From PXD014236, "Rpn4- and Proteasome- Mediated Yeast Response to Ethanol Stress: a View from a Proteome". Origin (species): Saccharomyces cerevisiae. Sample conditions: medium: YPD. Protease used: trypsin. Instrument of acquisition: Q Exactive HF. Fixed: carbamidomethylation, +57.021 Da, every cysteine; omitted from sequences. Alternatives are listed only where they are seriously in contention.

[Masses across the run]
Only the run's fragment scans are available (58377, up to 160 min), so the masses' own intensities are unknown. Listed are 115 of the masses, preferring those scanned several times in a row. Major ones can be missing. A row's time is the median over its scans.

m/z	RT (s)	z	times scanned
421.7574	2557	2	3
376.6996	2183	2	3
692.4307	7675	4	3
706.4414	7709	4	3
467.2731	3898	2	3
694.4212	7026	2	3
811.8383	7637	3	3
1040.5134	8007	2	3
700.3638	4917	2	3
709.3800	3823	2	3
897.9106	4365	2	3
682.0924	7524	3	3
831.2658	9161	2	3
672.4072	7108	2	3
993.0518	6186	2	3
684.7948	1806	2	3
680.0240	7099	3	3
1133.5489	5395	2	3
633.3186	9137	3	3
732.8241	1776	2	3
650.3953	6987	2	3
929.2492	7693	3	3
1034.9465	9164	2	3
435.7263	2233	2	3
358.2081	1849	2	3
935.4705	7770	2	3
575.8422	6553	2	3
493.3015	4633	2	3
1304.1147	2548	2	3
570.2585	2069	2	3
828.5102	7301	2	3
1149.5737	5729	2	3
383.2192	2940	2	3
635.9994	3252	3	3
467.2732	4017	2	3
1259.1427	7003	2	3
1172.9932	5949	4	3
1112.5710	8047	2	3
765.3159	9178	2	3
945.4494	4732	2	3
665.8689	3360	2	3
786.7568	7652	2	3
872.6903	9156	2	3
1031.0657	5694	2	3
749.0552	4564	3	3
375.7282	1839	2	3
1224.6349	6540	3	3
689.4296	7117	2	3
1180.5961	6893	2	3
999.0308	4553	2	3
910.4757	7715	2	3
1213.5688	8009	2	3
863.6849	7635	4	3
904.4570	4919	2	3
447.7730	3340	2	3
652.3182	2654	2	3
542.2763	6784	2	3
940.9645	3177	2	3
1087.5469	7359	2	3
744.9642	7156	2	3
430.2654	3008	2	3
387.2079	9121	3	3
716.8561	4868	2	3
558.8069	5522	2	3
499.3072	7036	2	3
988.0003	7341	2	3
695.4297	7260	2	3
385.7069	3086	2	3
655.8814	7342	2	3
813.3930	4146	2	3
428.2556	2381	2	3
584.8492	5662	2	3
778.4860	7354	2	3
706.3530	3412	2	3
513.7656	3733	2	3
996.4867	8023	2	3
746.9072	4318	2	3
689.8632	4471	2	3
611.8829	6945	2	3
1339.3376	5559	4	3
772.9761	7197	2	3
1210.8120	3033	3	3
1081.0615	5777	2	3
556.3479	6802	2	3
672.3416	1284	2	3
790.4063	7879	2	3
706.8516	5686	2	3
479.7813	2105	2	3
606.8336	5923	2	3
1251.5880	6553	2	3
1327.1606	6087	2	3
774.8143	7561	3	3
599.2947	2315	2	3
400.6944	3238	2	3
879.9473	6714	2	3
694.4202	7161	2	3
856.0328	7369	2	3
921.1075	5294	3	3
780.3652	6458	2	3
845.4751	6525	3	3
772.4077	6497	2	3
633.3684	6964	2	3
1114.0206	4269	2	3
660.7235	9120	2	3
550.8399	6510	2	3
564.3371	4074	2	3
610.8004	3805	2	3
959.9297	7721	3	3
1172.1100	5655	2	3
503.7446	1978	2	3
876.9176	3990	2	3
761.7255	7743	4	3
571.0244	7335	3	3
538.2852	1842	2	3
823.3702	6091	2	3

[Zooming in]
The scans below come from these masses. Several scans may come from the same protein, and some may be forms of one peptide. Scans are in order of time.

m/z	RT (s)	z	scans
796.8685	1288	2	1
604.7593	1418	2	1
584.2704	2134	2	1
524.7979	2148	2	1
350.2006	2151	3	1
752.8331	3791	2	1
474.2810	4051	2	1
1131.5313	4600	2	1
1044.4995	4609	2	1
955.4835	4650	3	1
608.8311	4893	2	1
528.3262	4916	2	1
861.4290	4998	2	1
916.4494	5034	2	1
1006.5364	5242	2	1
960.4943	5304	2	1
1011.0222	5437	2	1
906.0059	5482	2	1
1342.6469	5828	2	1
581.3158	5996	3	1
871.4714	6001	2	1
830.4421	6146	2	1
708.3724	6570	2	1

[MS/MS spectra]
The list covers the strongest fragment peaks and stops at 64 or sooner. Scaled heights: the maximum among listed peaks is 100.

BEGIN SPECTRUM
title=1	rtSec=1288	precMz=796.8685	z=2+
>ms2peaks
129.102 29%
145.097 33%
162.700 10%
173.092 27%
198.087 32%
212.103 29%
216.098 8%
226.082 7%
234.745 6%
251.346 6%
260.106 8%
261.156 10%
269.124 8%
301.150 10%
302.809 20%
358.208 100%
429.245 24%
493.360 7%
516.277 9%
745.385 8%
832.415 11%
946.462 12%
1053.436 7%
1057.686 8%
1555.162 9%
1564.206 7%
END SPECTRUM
Marked peaks: 261.156 y2+ +NK, 358.208 y3+ +P, 429.245 y4+ +A, 516.277 y5+ +S, 745.385 y7+ +TQ, 832.415 y8+ +S, 946.462 y9+ +N, 173.092 b2+ +TA, 301.150 b3+ +Q, 129.102 y1-H2O+, 145.097 a2+, 198.087 internal-QS-H2O, 212.103 internal-PN, 216.098 internal-QS, 260.106 internal-MQ
Assignment: TAQSMQNSTQSAPNK
Estimated confidence: 0.99
Protein: Pleiotropic ABC efflux transporter of multiple drugs (PDR5, P33302)

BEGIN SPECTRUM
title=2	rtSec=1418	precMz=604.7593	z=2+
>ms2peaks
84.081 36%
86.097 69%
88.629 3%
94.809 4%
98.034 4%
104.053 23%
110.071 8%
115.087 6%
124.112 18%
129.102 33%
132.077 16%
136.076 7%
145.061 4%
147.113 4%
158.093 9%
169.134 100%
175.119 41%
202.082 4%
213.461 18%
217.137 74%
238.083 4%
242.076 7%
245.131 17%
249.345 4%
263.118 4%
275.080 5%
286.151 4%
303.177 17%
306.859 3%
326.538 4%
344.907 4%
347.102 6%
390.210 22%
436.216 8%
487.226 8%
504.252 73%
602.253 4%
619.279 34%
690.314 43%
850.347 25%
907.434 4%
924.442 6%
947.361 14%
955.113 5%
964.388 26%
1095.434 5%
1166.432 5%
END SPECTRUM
Marked peaks: 175.119 y1+ +R, 303.177 y3+ +GA, 390.210 y4+ +S, 504.252 y5+ +N, 619.279 y6+ +D, 690.314 y7+ +A, 850.347 y8+ +C, 964.388 y9+ +N, 1095.434 y10+ +M, 245.131 b2+ +IM, 158.093 y1-NH3+, 286.151 y3-NH3+, 487.226 y5-NH3+, 602.253 y6-NH3+, 947.361 y9-NH3+, 217.137 a2+, 145.061 internal-SG, 202.082 internal-NS, 275.080 internal-NC, 347.102 internal-CAD, 86.097 Imm-L/I, 104.053 Imm-M
Assignment: IMNCADNSGAR
Estimated confidence: 0.99
Protein: Large ribosomal subunit protein uL14A (RPL23A, P0CX41)

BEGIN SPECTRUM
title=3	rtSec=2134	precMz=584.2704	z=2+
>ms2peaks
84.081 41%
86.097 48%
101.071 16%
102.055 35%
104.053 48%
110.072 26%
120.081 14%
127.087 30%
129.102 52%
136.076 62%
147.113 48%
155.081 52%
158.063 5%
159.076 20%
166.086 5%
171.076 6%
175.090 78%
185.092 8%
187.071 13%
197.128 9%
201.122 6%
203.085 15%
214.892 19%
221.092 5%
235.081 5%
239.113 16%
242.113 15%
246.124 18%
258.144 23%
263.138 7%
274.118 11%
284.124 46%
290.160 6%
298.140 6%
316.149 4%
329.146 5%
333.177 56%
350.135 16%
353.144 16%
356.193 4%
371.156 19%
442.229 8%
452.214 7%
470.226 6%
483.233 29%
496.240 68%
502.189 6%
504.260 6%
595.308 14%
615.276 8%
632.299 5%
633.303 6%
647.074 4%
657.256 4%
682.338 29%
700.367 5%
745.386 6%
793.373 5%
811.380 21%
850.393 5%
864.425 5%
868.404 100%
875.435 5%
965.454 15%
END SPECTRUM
Marked peaks: 147.113 y1+ +K, 333.177 y3+ +GE, 496.240 y4+ +Y, 595.308 y5+ +V, 682.338 y6+ +S, 811.380 y7+ +E, 868.404 y8+ +G, 965.454 y9+ +P, 483.233 y9++, 203.085 b2+ +MA, 129.102 y1-H2O+, 258.144 y2-H2O+, 316.149 y3-NH3+, 793.373 y7-H2O+, 850.393 y8-H2O+, 175.090 a2+, 127.087 internal-PG-CO, 155.081 internal-PG, 159.076 internal-GE-CO, 187.071 internal-GE, 221.092 internal-YG, 263.138 internal-VY, 284.124 internal-PGE, 350.135 internal-YGE, 371.156 internal-PGES, 470.226 internal-PGESV, 84.081 Imm-K-NH3, 102.055 Imm-E, 104.053 Imm-M, 136.076 Imm-Y
Assignment: MAPGESVYGEK
Estimated confidence: 0.99
Protein: rRNA 2'-O-methyltransferase fibrillarin (NOP1, P15646)

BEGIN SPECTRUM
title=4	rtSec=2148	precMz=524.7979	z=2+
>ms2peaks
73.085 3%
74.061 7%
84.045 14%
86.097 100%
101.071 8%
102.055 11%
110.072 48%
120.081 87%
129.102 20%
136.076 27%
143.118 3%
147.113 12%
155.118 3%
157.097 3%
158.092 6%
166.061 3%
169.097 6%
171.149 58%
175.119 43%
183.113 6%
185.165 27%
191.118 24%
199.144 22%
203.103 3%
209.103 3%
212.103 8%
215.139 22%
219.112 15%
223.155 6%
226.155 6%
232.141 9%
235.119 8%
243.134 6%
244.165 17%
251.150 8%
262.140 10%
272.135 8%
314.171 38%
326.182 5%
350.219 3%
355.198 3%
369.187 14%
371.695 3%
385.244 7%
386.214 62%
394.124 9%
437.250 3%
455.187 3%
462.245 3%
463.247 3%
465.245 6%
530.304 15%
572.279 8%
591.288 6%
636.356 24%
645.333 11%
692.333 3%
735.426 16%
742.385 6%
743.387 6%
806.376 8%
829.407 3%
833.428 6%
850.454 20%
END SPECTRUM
Marked peaks: 175.119 y1+ +R, 386.214 y3+ +PN, 262.140 y4++ +H, 636.356 y5+ +L, 735.426 y6+ +V, 850.454 y7+ +D, 199.144 b2+ +VV, 314.171 b3+ +D, 158.092 y1-NH3+, 272.135 y2-NH3+, 369.187 y3-NH3+, 833.428 y7-NH3+, 171.149 a2+, 212.103 internal-PN, 223.155 internal-LH-CO, 235.119 internal-HP, 251.150 internal-LH, 350.219 internal-VLH, 462.245 internal-LHPN, 465.245 internal-DVLH, 86.097 Imm-L/I, 110.072 Imm-H
Assignment: VVDVLHPNR
Estimated confidence: 0.99
Protein: Small ribosomal subunit protein eS24A (RPS24A, P0CX31)

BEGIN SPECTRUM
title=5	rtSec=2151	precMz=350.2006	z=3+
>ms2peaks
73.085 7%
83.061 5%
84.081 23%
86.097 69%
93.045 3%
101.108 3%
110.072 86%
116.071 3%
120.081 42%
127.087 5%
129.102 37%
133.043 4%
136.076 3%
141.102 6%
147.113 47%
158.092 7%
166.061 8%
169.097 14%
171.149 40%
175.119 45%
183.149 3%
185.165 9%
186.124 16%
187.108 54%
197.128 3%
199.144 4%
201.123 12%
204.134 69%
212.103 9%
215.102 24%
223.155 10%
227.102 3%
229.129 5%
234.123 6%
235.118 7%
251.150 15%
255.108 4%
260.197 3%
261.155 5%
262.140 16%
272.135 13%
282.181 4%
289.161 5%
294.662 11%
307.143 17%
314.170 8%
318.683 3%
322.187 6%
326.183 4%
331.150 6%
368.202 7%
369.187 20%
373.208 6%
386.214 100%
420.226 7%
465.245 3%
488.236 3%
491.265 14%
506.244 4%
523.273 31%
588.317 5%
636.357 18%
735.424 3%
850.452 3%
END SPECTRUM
Same neutral mass as scan 4, in a different charge state and at about the same time. Shared peaks include that scan's b2+, b3+, y1+, y3+, y4++, y5+, y6+ and y7+.
Marked peaks: 175.119 y1+ +R, 289.161 y2+ +N, 386.214 y3+ +P, 523.273 y4+ +H, 262.140 y4++, 636.357 y5+ +L, 318.683 y5++, 735.424 y6+ +V, 850.452 y7+ +D, 199.144 b2+ +VV, 314.170 b3+ +D, 158.092 y1-NH3+, 272.135 y2-NH3+, 368.202 y3-H2O+, 369.187 y3-NH3+, 506.244 y4-NH3+, 171.149 a2+, 187.108 internal-VD-CO, 212.103 internal-PN, 215.102 internal-VD, 223.155 internal-LH-CO, 235.118 internal-HP, 251.150 internal-LH, 465.245 internal-DVLH, 86.097 Imm-L/I, 110.072 Imm-H
Assignment: VVDVLHPNR
Estimated confidence: 0.99
Protein: Small ribosomal subunit protein eS24A (RPS24A, P0CX31)

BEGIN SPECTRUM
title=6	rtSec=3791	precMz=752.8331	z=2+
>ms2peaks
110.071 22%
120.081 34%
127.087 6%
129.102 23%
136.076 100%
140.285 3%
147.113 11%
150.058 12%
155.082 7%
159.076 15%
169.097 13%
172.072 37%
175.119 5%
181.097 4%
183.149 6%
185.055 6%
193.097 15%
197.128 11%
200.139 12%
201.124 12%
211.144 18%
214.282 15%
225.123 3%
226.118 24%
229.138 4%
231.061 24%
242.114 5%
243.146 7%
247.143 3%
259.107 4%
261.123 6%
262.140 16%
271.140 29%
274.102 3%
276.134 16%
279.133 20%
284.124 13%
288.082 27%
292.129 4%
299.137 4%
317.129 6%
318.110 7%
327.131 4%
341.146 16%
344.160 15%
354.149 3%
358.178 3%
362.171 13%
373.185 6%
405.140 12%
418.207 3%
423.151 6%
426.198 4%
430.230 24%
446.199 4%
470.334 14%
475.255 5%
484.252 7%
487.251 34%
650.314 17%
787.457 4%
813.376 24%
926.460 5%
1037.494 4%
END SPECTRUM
Marked peaks: 147.113 y1+ +K, 262.140 y2+ +D, 430.230 y4+ +PA, 487.251 y5+ +G, 650.314 y6+ +Y, 813.376 y7+ +Y, 926.460 y8+ +I, 231.061 b2+ +DD, 288.082 b3+ +G, 129.102 y1-H2O+, 1037.494 y9-NH3+, 226.118 internal-GPA, 284.124 internal-PAD, 341.146 internal-GPAD, 136.076 Imm-Y
Assignment: DDGYQIYYGPADK
Estimated confidence: 0.99
Protein: Pleiotropic ABC efflux transporter of multiple drugs (PDR5, P33302)

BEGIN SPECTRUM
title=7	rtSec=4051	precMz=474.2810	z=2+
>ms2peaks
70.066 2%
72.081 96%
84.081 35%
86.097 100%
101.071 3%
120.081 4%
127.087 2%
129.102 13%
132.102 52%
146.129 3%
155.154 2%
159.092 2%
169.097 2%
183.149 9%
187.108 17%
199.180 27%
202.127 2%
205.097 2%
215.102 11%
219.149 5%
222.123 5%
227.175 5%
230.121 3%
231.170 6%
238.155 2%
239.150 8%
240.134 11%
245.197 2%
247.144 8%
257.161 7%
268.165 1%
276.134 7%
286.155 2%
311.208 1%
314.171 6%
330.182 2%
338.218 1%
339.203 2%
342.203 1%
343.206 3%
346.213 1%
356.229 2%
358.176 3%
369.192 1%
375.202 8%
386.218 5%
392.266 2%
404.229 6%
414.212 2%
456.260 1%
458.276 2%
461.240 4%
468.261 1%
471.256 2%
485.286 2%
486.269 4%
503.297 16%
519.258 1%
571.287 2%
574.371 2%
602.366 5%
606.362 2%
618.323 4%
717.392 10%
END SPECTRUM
Marked peaks: 132.102 y1+ +L, 231.170 y2+ +V, 257.161 b2+ +KQ, 404.229 b3+ +F, 503.297 b4+ +V, 602.366 b5+ +V, 717.392 b6+ +D, 239.150 b2-H2O+, 240.134 b2-NH3+, 386.218 b3-H2O+, 485.286 b4-H2O+, 486.269 b4-NH3+, 574.371 a5+, 187.108 internal-VD-CO, 215.102 internal-VD, 219.149 internal-FV-CO, 247.144 internal-FV, 276.134 internal-QF, 314.171 internal-VVD, 346.213 internal-FVV, 375.202 internal-QFV, 461.240 internal-FVVD, 72.081 Imm-V, 84.081 Imm-K-NH3, 86.097 Imm-L/I, 101.071 Imm-Q, 120.081 Imm-F
Assignment: KQFVVDVL
Estimated confidence: 0.99
Protein: Small ribosomal subunit protein eS24A (RPS24A, P0CX31)

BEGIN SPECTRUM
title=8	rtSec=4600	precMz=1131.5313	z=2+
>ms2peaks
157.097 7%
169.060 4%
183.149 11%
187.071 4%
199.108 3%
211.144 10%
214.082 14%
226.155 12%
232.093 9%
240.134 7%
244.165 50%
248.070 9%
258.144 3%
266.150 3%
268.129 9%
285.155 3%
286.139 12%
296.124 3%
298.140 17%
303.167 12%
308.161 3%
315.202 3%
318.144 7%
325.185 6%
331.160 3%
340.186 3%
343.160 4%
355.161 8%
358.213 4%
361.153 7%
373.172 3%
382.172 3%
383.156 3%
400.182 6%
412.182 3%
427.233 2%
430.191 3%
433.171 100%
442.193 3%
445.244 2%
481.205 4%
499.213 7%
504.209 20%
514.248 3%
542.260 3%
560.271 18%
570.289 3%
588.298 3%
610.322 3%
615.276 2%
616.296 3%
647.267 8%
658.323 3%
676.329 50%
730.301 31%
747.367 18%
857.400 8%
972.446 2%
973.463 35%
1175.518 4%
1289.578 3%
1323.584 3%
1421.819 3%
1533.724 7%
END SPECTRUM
Marked peaks: 244.165 y2+ +PK, 676.329 y6+, 747.367 y7+ +A, 973.463 y9+ +PE, 1175.518 y11+ +SD, 232.093 b3+ +SSG, 331.160 b4+ +V, 616.296 b7+ +EGV, 226.155 y2-H2O+, 658.323 y6-H2O+, 214.082 b3-H2O+, 442.193 b5-H2O+, 499.213 b6-H2O+, 303.167 a4+, 588.298 a7+, 268.129 internal-GVE-H2O, 286.139 internal-GVE, 298.140 internal-PEA, 318.144 internal-PGY, 325.185 internal-NPI, 343.160 internal-GVEG, 355.161 internal-EAPG, 358.213 internal-PIF, 373.172 internal-SGVE, 400.182 internal-EGVN, 433.171 internal-PGYD, 445.244 internal-PIFS, 560.271 internal-PIFSD, 615.276 internal-PEAPGY
Assignment: SSGVEGVNPIFSDPEAPGYDPK
Estimated confidence: 0.90
Protein: Pleiotropic ABC efflux transporter of multiple drugs (PDR5, P33302)

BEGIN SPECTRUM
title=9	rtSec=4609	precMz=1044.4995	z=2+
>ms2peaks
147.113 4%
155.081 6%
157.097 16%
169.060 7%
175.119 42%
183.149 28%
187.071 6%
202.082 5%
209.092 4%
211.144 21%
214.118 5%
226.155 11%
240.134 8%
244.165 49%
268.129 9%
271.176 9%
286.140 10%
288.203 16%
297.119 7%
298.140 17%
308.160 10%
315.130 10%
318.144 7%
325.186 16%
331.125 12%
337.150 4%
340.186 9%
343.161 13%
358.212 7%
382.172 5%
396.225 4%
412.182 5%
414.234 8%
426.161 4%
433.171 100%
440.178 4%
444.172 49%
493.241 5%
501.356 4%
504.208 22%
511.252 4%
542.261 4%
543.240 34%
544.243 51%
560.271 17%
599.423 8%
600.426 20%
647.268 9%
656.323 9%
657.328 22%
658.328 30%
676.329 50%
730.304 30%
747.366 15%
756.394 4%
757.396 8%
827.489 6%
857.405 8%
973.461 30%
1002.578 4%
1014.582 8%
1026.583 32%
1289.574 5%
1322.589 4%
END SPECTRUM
Against scan 8, this peptide measures about 174.06 Da lighter. Shared peaks include that scan's y2+, y6+, y7+ and y9+. Shifted by that mass: scan 8's b4+ to 157.097 (b2+ here).
Marked peaks: 147.113 y1+ +K, 244.165 y2+ +P, 676.329 y6+, 747.366 y7+ +A, 973.461 y9+ +PE, 1322.589 y12+ +FSD, 157.097 b2+ +GV, 286.140 b3+ +E, 343.161 b4+ +G, 226.155 y2-H2O+, 268.129 b3-H2O+, 298.140 internal-PEA, 318.144 internal-PGY, 325.186 internal-NPI, 358.212 internal-PIF, 433.171 internal-PGYD, 560.271 internal-PIFSD, 657.328 internal-PIFSDP
Assignment: GVEGVNPIFSDPEAPGYDPK
Estimated confidence: 0.90
Protein: Pleiotropic ABC efflux transporter of multiple drugs (PDR5, P33302)

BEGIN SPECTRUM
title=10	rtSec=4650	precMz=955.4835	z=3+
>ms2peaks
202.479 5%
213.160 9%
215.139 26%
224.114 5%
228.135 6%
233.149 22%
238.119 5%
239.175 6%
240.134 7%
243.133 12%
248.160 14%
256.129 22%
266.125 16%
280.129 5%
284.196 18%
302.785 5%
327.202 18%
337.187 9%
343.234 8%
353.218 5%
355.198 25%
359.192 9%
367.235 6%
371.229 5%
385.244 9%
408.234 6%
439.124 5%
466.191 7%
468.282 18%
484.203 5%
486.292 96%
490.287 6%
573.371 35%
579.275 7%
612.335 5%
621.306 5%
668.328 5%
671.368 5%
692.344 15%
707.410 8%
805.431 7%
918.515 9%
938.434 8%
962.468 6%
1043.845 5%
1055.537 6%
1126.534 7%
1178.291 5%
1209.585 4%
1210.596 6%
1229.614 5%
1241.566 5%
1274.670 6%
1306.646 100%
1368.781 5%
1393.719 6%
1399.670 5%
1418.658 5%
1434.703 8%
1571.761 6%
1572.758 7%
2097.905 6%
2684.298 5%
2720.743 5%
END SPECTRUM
Marked peaks: 938.434 y7+, 1209.585 y10+ +SAI, 1306.646 y11+ +P, 1434.703 y12+ +Q, 1571.761 y13+ +H, 621.306 b6+, 692.344 b7+ +A, 805.431 b8+ +I, 918.515 b9+ +L, 1274.670 b12-H2O+, 238.119 internal-PSA-H2O, 256.129 internal-PSA, 385.244 internal-SAIL, 1210.596 y10+ isotope, 1572.758 y13+ isotope
Assignment: LANHGQAILCTIHQPSAILMQEFDR with an M+1 precursor
Estimated confidence: 0.90
Protein: Pleiotropic ABC efflux transporter of multiple drugs (PDR5, P33302)

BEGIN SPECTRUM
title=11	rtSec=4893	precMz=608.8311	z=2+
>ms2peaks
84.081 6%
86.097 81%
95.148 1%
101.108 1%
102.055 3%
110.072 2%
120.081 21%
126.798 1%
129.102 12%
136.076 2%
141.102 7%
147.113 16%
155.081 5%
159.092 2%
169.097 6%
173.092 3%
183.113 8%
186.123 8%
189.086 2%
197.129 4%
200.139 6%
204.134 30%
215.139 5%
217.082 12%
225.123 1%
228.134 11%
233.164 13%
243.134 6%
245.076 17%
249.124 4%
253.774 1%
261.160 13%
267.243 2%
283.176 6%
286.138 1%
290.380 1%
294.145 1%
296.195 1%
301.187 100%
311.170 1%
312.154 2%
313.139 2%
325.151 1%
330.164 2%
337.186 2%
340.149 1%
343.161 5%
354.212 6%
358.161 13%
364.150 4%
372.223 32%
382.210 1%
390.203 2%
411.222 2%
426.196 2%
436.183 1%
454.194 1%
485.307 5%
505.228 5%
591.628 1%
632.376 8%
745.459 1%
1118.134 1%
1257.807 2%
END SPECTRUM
Marked peaks: 147.113 y1+ +K, 204.134 y2+ +G, 301.187 y3+ +P, 372.223 y4+ +A, 485.307 y5+ +I, 632.376 y6+ +F, 745.459 y7+ +L, 228.134 b3+ +GGL, 343.161 b4+ +D, 129.102 y1-H2O+, 186.123 y2-H2O+, 283.176 y3-H2O+, 354.212 y4-H2O+, 325.151 b4-H2O+, 454.194 b5-H2O+, 200.139 a3+, 141.102 internal-AP-CO, 155.081 internal-PG, 169.097 internal-AP, 215.139 internal-EL-CO, 217.082 internal-DE-CO, 225.123 internal-EL-H2O, 233.164 internal-LF-CO, 243.134 internal-EL, 245.076 internal-DE, 261.160 internal-LF, 286.138 internal-GLD, 340.149 internal-LDE-H2O, 358.161 internal-LDE, 390.203 internal-ELF, 505.228 internal-DELF, 84.081 Imm-K-NH3, 86.097 Imm-L/I, 101.108 Imm-K, 102.055 Imm-E, 120.081 Imm-F
Assignment: GGLDELFIAPGK
Estimated confidence: 0.99
Protein: rRNA 2'-O-methyltransferase fibrillarin (NOP1, P15646)

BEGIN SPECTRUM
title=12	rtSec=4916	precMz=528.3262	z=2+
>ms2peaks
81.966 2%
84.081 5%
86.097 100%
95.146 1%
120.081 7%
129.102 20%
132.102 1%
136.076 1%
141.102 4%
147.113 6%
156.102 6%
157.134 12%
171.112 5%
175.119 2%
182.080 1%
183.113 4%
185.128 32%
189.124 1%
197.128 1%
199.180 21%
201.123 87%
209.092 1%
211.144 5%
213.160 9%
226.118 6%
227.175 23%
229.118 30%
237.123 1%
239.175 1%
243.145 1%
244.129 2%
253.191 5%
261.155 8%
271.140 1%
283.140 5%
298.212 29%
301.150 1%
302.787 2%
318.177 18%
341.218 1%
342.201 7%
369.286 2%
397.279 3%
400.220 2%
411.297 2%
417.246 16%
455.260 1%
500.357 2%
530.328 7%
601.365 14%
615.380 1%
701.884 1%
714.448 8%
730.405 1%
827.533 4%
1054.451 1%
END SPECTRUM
Marked peaks: 147.113 y1+ +K, 261.155 y2+ +N, 318.177 y3+ +G, 417.246 y4+ +V, 530.328 y5+ +L, 601.365 y6+ +A, 714.448 y7+ +I, 827.533 y8+ +I, 229.118 b2+ +DI, 342.201 b3+ +I, 129.102 y1-H2O+, 243.145 y2-H2O+, 244.129 y2-NH3+, 301.150 y3-NH3+, 400.220 y4-NH3+, 201.123 a2+, 157.134 internal-IA-CO, 185.128 internal-IA, 199.180 internal-II-CO, 213.160 internal-LV, 227.175 internal-II, 271.140 internal-VGN, 298.212 internal-IIA, 341.218 internal-ALVG, 397.279 internal-IALV, 411.297 internal-IIIA, 84.081 Imm-K-NH3, 86.097 Imm-L/I
Assignment: DIIIALVGNK
Estimated confidence: 0.99
Protein: Vacuolar protein sorting-associated protein 21 (VPS21, P36017)

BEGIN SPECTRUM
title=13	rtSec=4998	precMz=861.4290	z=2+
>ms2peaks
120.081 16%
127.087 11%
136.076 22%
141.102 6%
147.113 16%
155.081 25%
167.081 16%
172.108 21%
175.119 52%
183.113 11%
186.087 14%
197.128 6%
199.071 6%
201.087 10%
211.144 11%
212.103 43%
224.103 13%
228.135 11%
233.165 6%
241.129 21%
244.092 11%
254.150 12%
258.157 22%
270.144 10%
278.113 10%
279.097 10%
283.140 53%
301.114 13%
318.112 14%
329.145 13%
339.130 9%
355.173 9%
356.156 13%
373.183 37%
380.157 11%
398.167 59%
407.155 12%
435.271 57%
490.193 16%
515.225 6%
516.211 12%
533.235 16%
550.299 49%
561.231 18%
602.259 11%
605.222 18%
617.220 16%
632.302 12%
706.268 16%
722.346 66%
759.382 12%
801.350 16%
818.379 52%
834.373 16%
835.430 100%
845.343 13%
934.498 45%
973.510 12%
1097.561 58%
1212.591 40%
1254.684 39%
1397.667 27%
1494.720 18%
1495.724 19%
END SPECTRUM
Marked peaks: 175.119 y1+ +R, 435.271 y3+ +FI, 550.299 y4+ +D, 722.346 y6+ +GD, 835.430 y7+ +L, 934.498 y8+ +V, 1097.561 y9+ +Y, 1212.591 y10+ +D, 1397.667 y12+ +GQ, 1494.720 y13+ +P, 228.135 b3+ +GAV, 254.150 internal-VPG, 283.140 internal-PGQ, 301.114 internal-GQD, 398.167 internal-PGQD, 407.155 internal-QDY, 561.231 internal-PGQDY, 120.081 Imm-F, 136.076 Imm-Y, 1495.724 y13+ isotope
Assignment: GAVPGQDYVLGDDFIR
Estimated confidence: 0.99
Protein: Pleiotropic ABC efflux transporter of multiple drugs (PDR5, P33302)

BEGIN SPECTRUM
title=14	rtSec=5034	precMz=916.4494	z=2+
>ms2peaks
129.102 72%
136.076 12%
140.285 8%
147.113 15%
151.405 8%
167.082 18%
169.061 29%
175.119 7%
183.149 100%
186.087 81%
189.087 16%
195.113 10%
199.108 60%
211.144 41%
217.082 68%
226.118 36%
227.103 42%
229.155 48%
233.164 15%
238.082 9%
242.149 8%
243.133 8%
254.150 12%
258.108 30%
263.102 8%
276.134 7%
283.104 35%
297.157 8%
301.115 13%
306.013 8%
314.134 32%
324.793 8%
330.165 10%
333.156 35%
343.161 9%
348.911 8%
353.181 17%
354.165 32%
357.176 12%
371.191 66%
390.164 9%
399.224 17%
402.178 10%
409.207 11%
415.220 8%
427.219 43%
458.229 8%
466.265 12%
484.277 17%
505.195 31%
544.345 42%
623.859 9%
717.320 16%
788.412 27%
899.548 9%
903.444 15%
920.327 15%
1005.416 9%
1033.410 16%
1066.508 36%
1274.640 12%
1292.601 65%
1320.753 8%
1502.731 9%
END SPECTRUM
Marked peaks: 147.113 y1+ +K, 544.345 y5+, 788.412 y7+ +ED, 903.444 y8+ +D, 1066.508 y9+ +Y, 1292.601 y11+ +PE, 1502.731 y13+ +PI, 217.082 b2+ +TD, 330.165 b3+ +I, 427.219 b4+ +P, 129.102 y1-H2O+, 409.207 b4-H2O+, 189.087 a2+, 399.224 a4+, 390.164 internal-PEY, 505.195 internal-PEYD, 136.076 Imm-Y
Assignment: TDIPIPEYDEDGNLLK
Estimated confidence: 0.99
Protein: Protein ECM19 (ECM19, Q06011)

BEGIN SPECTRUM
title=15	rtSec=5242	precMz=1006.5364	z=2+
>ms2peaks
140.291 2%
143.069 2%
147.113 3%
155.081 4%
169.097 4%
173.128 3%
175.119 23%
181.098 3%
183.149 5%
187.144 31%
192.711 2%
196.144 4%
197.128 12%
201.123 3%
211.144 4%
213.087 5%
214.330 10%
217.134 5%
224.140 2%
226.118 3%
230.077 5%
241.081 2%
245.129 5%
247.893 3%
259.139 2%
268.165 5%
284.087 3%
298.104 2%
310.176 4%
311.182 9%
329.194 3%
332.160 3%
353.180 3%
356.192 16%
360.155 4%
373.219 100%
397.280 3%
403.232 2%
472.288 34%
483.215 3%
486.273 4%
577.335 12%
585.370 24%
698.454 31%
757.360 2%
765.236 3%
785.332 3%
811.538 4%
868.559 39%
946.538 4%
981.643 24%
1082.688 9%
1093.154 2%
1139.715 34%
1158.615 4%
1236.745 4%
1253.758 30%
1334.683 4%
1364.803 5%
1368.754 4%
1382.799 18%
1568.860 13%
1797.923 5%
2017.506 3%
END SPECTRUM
Marked peaks: 175.119 y1+ +R, 373.219 y3+ +PT, 472.288 y4+ +V, 585.370 y5+ +L, 698.454 y6+ +I, 811.538 y7+ +I, 868.559 y8+ +G, 981.643 y9+ +L, 1082.688 y10+ +T, 1139.715 y11+ +G, 1253.758 y12+ +N, 1382.799 y13+ +E, 1568.860 y15+ +GE, 1797.923 y17+ +DN, 259.139 y2-NH3+, 356.192 y3-NH3+, 197.128 b2-H2O+, 483.215 b5-H2O+, 187.144 a2+, 230.077 internal-DN, 397.280 internal-LGII
Assignment: TIDNGEENGTLGIILVPTR
Estimated confidence: 0.99
Protein: ATP-dependent RNA helicase DBP9 (DBP9, Q06218)

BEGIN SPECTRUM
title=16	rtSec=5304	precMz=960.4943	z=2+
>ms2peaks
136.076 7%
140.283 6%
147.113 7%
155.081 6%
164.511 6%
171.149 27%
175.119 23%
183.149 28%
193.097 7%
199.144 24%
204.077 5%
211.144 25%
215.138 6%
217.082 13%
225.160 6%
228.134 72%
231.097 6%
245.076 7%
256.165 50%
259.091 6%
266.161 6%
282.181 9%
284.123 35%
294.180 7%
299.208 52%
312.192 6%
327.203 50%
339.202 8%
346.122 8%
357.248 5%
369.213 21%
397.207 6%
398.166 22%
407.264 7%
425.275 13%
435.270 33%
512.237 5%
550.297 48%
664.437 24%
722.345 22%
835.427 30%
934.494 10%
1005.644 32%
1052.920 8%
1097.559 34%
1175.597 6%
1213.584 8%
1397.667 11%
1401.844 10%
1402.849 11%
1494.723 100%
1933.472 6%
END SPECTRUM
Relative to scan 13, this peptide measures about 198.13 Da heavier. The peaks in common include scan 13's y3+, y4+, y6+, y7+, y8+, y9+, y12+ and y13+.
Marked peaks: 175.119 y1+ +R, 435.270 y3+ +FI, 550.297 y4+ +D, 722.345 y6+ +GD, 835.427 y7+ +L, 934.494 y8+ +V, 1097.559 y9+ +Y, 1397.667 y12+ +GQD, 1494.723 y13+ +P, 199.144 b2+ +VV, 256.165 b3+ +G, 327.203 b4+ +A, 171.149 a2+, 299.208 a4+, 155.081 internal-PG, 228.134 internal-VGA, 398.166 internal-PGQD, 136.076 Imm-Y
Assignment: VVGAVPGQDYVLGDDFIR
Estimated confidence: 0.99
Protein: Pleiotropic ABC efflux transporter of multiple drugs (PDR5, P33302)

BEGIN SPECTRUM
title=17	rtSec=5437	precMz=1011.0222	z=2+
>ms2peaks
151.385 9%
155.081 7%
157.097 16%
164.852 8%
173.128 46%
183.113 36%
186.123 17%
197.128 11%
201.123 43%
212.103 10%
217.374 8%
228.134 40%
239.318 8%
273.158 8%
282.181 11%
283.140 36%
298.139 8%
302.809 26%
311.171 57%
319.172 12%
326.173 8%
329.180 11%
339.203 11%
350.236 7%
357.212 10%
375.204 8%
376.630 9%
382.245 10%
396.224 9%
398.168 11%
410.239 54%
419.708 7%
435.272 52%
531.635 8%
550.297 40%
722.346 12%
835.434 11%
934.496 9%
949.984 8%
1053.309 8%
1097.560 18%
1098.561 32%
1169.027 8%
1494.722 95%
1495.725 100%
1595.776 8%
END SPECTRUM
Relative to scan 16, the neutral mass is about 101.06 Da heavier. The peaks in common include scan 16's y3+, y4+, y6+, y7+, y8+, y9+ and y13+. Shifted by that mass: scan 16's b3+ to 357.212 (b4+ here).
Marked peaks: 435.272 y3+ +FIR, 550.297 y4+ +D, 722.346 y6+ +GD, 835.434 y7+ +L, 934.496 y8+ +V, 1097.560 y9+ +Y, 1494.722 y13+, 201.123 b2+ +TV, 357.212 b4+ +VG, 183.113 b2-H2O+, 282.181 b3-H2O+, 339.203 b4-H2O+, 410.239 b5-H2O+, 173.128 a2+, 155.081 internal-PG, 157.097 internal-VG, 197.128 internal-VP, 228.134 internal-VGA, 283.140 internal-PGQ, 398.168 internal-PGQD, 1495.725 y13+ isotope
Assignment: TVVGAVPGQDYVLGDDFIR
Estimated confidence: 0.99
Protein: Pleiotropic ABC efflux transporter of multiple drugs (PDR5, P33302)

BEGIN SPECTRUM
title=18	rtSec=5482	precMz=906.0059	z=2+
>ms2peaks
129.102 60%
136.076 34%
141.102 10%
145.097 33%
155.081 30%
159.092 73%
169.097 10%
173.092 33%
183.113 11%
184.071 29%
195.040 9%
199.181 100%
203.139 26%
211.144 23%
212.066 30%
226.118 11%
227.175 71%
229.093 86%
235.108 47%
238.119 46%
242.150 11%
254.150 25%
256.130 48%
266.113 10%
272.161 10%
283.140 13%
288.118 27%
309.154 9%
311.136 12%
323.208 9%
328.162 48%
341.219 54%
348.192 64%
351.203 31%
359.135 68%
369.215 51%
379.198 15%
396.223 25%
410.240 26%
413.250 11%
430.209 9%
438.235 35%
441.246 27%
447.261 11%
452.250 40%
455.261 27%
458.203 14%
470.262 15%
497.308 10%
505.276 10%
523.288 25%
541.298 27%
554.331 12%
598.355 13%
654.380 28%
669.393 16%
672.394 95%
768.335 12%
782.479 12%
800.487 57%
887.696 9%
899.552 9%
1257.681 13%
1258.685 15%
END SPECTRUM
Marked peaks: 203.139 y2+ +AL, 672.394 y7+, 800.487 y8+ +K, 899.552 y9+ +V, 1257.681 y12+ +DGW, 227.175 b2+ +IL, 341.219 b3+ +N, 455.261 b4+ +N, 554.331 b5+ +V, 654.380 y7-H2O+, 782.479 y8-H2O+, 323.208 b3-H2O+, 438.235 b4-NH3+, 199.181 a2+, 238.119 internal-PGT-H2O, 254.150 internal-GTL-H2O, 256.130 internal-PGT, 272.161 internal-GTL, 328.162 internal-NNV, 359.135 internal-DGW, 369.215 internal-PGTL, 441.246 internal-LNNV, 458.203 internal-VDGW, 470.262 internal-PGTLT, 541.298 internal-PGTLTA, 159.092 Imm-W, 1258.685 y12+ isotope
Assignment: ILNNVDGWVKPGTLTAL
Estimated confidence: 0.99
Protein: Pleiotropic ABC efflux transporter of multiple drugs (PDR5, P33302) (or a close relative)

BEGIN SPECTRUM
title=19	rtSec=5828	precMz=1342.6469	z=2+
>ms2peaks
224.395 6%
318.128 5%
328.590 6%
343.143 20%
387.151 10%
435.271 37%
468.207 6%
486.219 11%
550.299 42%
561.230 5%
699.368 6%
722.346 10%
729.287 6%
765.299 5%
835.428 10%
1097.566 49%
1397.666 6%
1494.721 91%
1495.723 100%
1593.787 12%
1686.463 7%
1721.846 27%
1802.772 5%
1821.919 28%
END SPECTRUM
Against scan 17, the neutral mass is about 663.25 Da heavier. Shared peaks include that scan's y3+, y4+, y6+, y7+, y9+ and y13+.
Marked peaks: 435.271 y3+ +FIR, 550.299 y4+ +D, 722.346 y6+ +GD, 835.428 y7+ +L, 1097.566 y9+ +YV, 1397.666 y12+ +GQD, 1494.721 y13+ +P, 1593.787 y14+ +V, 1721.846 y16+ +GA, 318.128 b3+ +STE, 765.299 b7+, 387.151 b4-H2O+, 486.219 b5-H2O+, 561.230 internal-PGQDY, 1495.723 y13+ isotope
Assignment: STESVCTVVGAVPGQDYVLGDDFIR
Estimated confidence: 0.90
Protein: Pleiotropic ABC efflux transporter of multiple drugs (PDR5, P33302)

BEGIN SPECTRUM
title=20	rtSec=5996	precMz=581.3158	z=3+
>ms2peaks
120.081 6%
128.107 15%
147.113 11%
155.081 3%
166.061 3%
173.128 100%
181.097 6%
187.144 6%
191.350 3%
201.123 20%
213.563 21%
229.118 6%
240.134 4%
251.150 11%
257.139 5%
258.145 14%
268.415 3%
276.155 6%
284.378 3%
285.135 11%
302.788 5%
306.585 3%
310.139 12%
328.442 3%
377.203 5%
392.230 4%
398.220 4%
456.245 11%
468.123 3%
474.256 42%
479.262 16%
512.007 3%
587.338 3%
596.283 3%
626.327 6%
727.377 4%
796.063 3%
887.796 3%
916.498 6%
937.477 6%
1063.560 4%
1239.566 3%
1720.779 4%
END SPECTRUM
Marked peaks: 147.113 y1+ +K, 276.155 y2+ +E, 377.203 y3+ +T, 474.256 y4+ +P, 587.338 y5+ +L, 916.498 y8+ +IDT, 1063.560 y9+ +F, 201.123 b2+ +SI, 258.145 y2-H2O+, 456.245 y4-H2O+, 229.118 y4-NH3++, 173.128 a2+, 251.150 internal-LH, 257.139 internal-HF-CO, 285.135 internal-HF, 398.220 internal-LHF, 479.262 internal-DILH, 120.081 Imm-F
Assignment: SIDILHFIDTLPTEK
Estimated confidence: 0.99
Protein: Uncharacterized hydrolase YOR131C (YOR131C, Q12486)

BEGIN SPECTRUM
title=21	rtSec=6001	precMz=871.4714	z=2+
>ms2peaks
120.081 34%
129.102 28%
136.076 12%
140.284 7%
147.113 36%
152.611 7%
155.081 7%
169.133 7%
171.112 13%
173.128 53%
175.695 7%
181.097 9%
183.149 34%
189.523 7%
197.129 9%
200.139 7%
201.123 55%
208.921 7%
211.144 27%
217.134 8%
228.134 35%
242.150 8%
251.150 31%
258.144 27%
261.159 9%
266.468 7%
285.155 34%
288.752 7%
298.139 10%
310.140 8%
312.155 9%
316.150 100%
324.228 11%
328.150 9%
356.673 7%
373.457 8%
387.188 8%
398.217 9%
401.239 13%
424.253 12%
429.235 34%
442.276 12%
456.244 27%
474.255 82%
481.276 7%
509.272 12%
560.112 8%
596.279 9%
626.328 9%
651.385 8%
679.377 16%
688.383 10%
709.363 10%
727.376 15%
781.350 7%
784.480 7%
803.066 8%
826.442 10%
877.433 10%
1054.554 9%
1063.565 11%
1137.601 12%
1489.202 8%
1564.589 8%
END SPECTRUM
Same neutral mass as scan 20, at another charge and at about the same time. The peaks in common include that scan's b2+, y1+, y4+ and y9+.
Marked peaks: 147.113 y1+ +K, 474.255 y4+ +PTE, 688.383 y6+ +TL, 1063.565 y9+ +FID, 201.123 b2+ +SI, 316.150 b3+ +D, 429.235 b4+ +I, 679.377 b6+ +LH, 826.442 b7+ +F, 1054.554 b9+ +ID, 129.102 y1-H2O+, 258.144 y2-H2O+, 456.244 y4-H2O+, 298.139 b3-H2O+, 1137.601 b10-H2O+, 173.128 a2+, 401.239 a4+, 651.385 a6+, 183.149 internal-LP-CO, 211.144 internal-LP, 251.150 internal-LH, 261.159 internal-FI, 310.140 internal-PTE-H2O, 328.150 internal-PTE, 398.217 internal-LHF, 120.081 Imm-F
Assignment: SIDILHFIDTLPTEK
Estimated confidence: 0.99
Protein: Uncharacterized hydrolase YOR131C (YOR131C, Q12486)

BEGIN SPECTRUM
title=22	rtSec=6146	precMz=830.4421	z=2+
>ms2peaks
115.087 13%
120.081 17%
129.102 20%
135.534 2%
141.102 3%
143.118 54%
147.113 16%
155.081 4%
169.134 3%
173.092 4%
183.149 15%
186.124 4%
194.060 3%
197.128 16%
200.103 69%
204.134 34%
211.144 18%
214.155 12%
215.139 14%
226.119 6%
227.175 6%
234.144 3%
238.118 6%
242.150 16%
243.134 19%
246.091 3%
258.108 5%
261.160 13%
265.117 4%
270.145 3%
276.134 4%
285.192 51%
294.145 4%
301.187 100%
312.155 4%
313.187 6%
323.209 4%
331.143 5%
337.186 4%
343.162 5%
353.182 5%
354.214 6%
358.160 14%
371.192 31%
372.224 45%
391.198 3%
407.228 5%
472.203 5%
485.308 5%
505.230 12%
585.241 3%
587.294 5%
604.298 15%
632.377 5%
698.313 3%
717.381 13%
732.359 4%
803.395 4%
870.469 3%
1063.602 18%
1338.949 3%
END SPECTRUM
Compared with scan 11, this peptide measures about 443.22 Da heavier. Shared peaks include that scan's y1+, y2+, y3+, y4+, y5+ and y6+.
Marked peaks: 147.113 y1+ +K, 204.134 y2+ +G, 301.187 y3+ +P, 372.224 y4+ +A, 485.308 y5+ +I, 632.377 y6+ +F, 200.103 b3+ +AAG, 313.187 b4+ +I, 129.102 y1-H2O+, 186.124 y2-H2O+, 354.214 y4-H2O+, 115.087 a2+, 285.192 a4+, 226.119 internal-APG, 242.150 internal-AGI, 246.091 internal-MGG, 343.162 internal-GGLD, 358.160 internal-LDE, 505.230 internal-DELF, 120.081 Imm-F
Assignment: AAGIMGGLDELFIAPGK
Estimated confidence: 0.99
Protein: rRNA 2'-O-methyltransferase fibrillarin (NOP1, P15646)

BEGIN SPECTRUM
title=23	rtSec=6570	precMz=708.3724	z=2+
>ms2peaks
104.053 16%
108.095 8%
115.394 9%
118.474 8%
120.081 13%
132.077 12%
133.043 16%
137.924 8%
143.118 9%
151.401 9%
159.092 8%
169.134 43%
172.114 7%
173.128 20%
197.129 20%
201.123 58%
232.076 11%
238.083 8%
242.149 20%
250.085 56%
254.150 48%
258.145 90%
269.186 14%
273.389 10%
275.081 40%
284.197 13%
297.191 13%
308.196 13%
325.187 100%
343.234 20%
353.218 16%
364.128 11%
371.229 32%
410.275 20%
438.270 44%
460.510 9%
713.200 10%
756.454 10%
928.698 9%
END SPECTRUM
Marked peaks: 250.085 y2+ +CA, 364.128 y3+ +N, 201.123 b2+ +IS, 371.229 b4+ +LG, 232.076 y2-H2O+, 353.218 b4-H2O+, 173.128 a2+, 343.234 a4+, 242.149 internal-GAI, 254.150 internal-PVG, 258.145 internal-SLG, 284.197 internal-LGL, 325.187 internal-PVGA, 438.270 internal-PVGAI, 104.053 Imm-M, 133.043 Imm-C(cam)
Assignment: ISLGLPVGAIMNCA
Estimated confidence: 0.75
Protein: Large ribosomal subunit protein uL14A (RPL23A, P0CX41), if the peptide is right

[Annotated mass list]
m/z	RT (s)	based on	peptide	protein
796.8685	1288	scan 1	TAQSMQNSTQSAPNK	PDR5
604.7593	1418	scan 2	IMNCADNSGAR	RPL23A
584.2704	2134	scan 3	MAPGESVYGEK	NOP1
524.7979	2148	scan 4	VVDVLHPNR	RPS24A
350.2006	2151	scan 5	VVDVLHPNR	RPS24A
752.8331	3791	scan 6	DDGYQIYYGPADK	PDR5
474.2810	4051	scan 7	KQFVVDVL	RPS24A
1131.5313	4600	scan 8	SSGVEGVNPIFSDPEAPGYDPK	PDR5
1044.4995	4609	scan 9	GVEGVNPIFSDPEAPGYDPK	PDR5
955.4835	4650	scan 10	LANHGQAILCTIHQPSAILMQEFDR with an M+1 precursor	PDR5
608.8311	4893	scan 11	GGLDELFIAPGK	NOP1
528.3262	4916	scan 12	DIIIALVGNK	VPS21
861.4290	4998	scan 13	GAVPGQDYVLGDDFIR	PDR5
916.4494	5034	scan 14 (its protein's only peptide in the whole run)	TDIPIPEYDEDGNLLK	ECM19 (rests on one peptide)
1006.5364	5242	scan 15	TIDNGEENGTLGIILVPTR	DBP9
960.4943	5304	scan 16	VVGAVPGQDYVLGDDFIR	PDR5
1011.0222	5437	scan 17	TVVGAVPGQDYVLGDDFIR	PDR5
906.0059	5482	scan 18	ILNNVDGWVKPGTLTAL	PDR5 (or a close relative)
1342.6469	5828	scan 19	STESVCTVVGAVPGQDYVLGDDFIR	PDR5
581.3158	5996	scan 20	SIDILHFIDTLPTEK	YOR131C
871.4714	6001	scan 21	SIDILHFIDTLPTEK	YOR131C
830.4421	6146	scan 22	AAGIMGGLDELFIAPGK	NOP1
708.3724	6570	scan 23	ISLGLPVGAIMNCA (uncertain)	RPL23A, if the peptide is right

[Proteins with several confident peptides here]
- Scans 1, 6, 8, 9, 10, 13, 16, 17, 18 and 19: 10 peptides of Pleiotropic ABC efflux transporter of multiple drugs (PDR5, P33302). These scans cover residues 51-65, 73-94, 384-396, 737-761, 887-903 and 1056-1080 of its 1511 residues. 1 of the peptides could also come from a close relative.
- Scans 3, 11 and 22: 3 peptides of rRNA 2'-O-methyltransferase fibrillarin (NOP1, P15646). These scans cover residues 111-121 and 152-168 of its 327 residues.
- Scans 4, 5 and 7: 2 peptides of Small ribosomal subunit protein eS24A (RPS24A, P0CX31). These scans cover residues 21-32 of its 135 residues.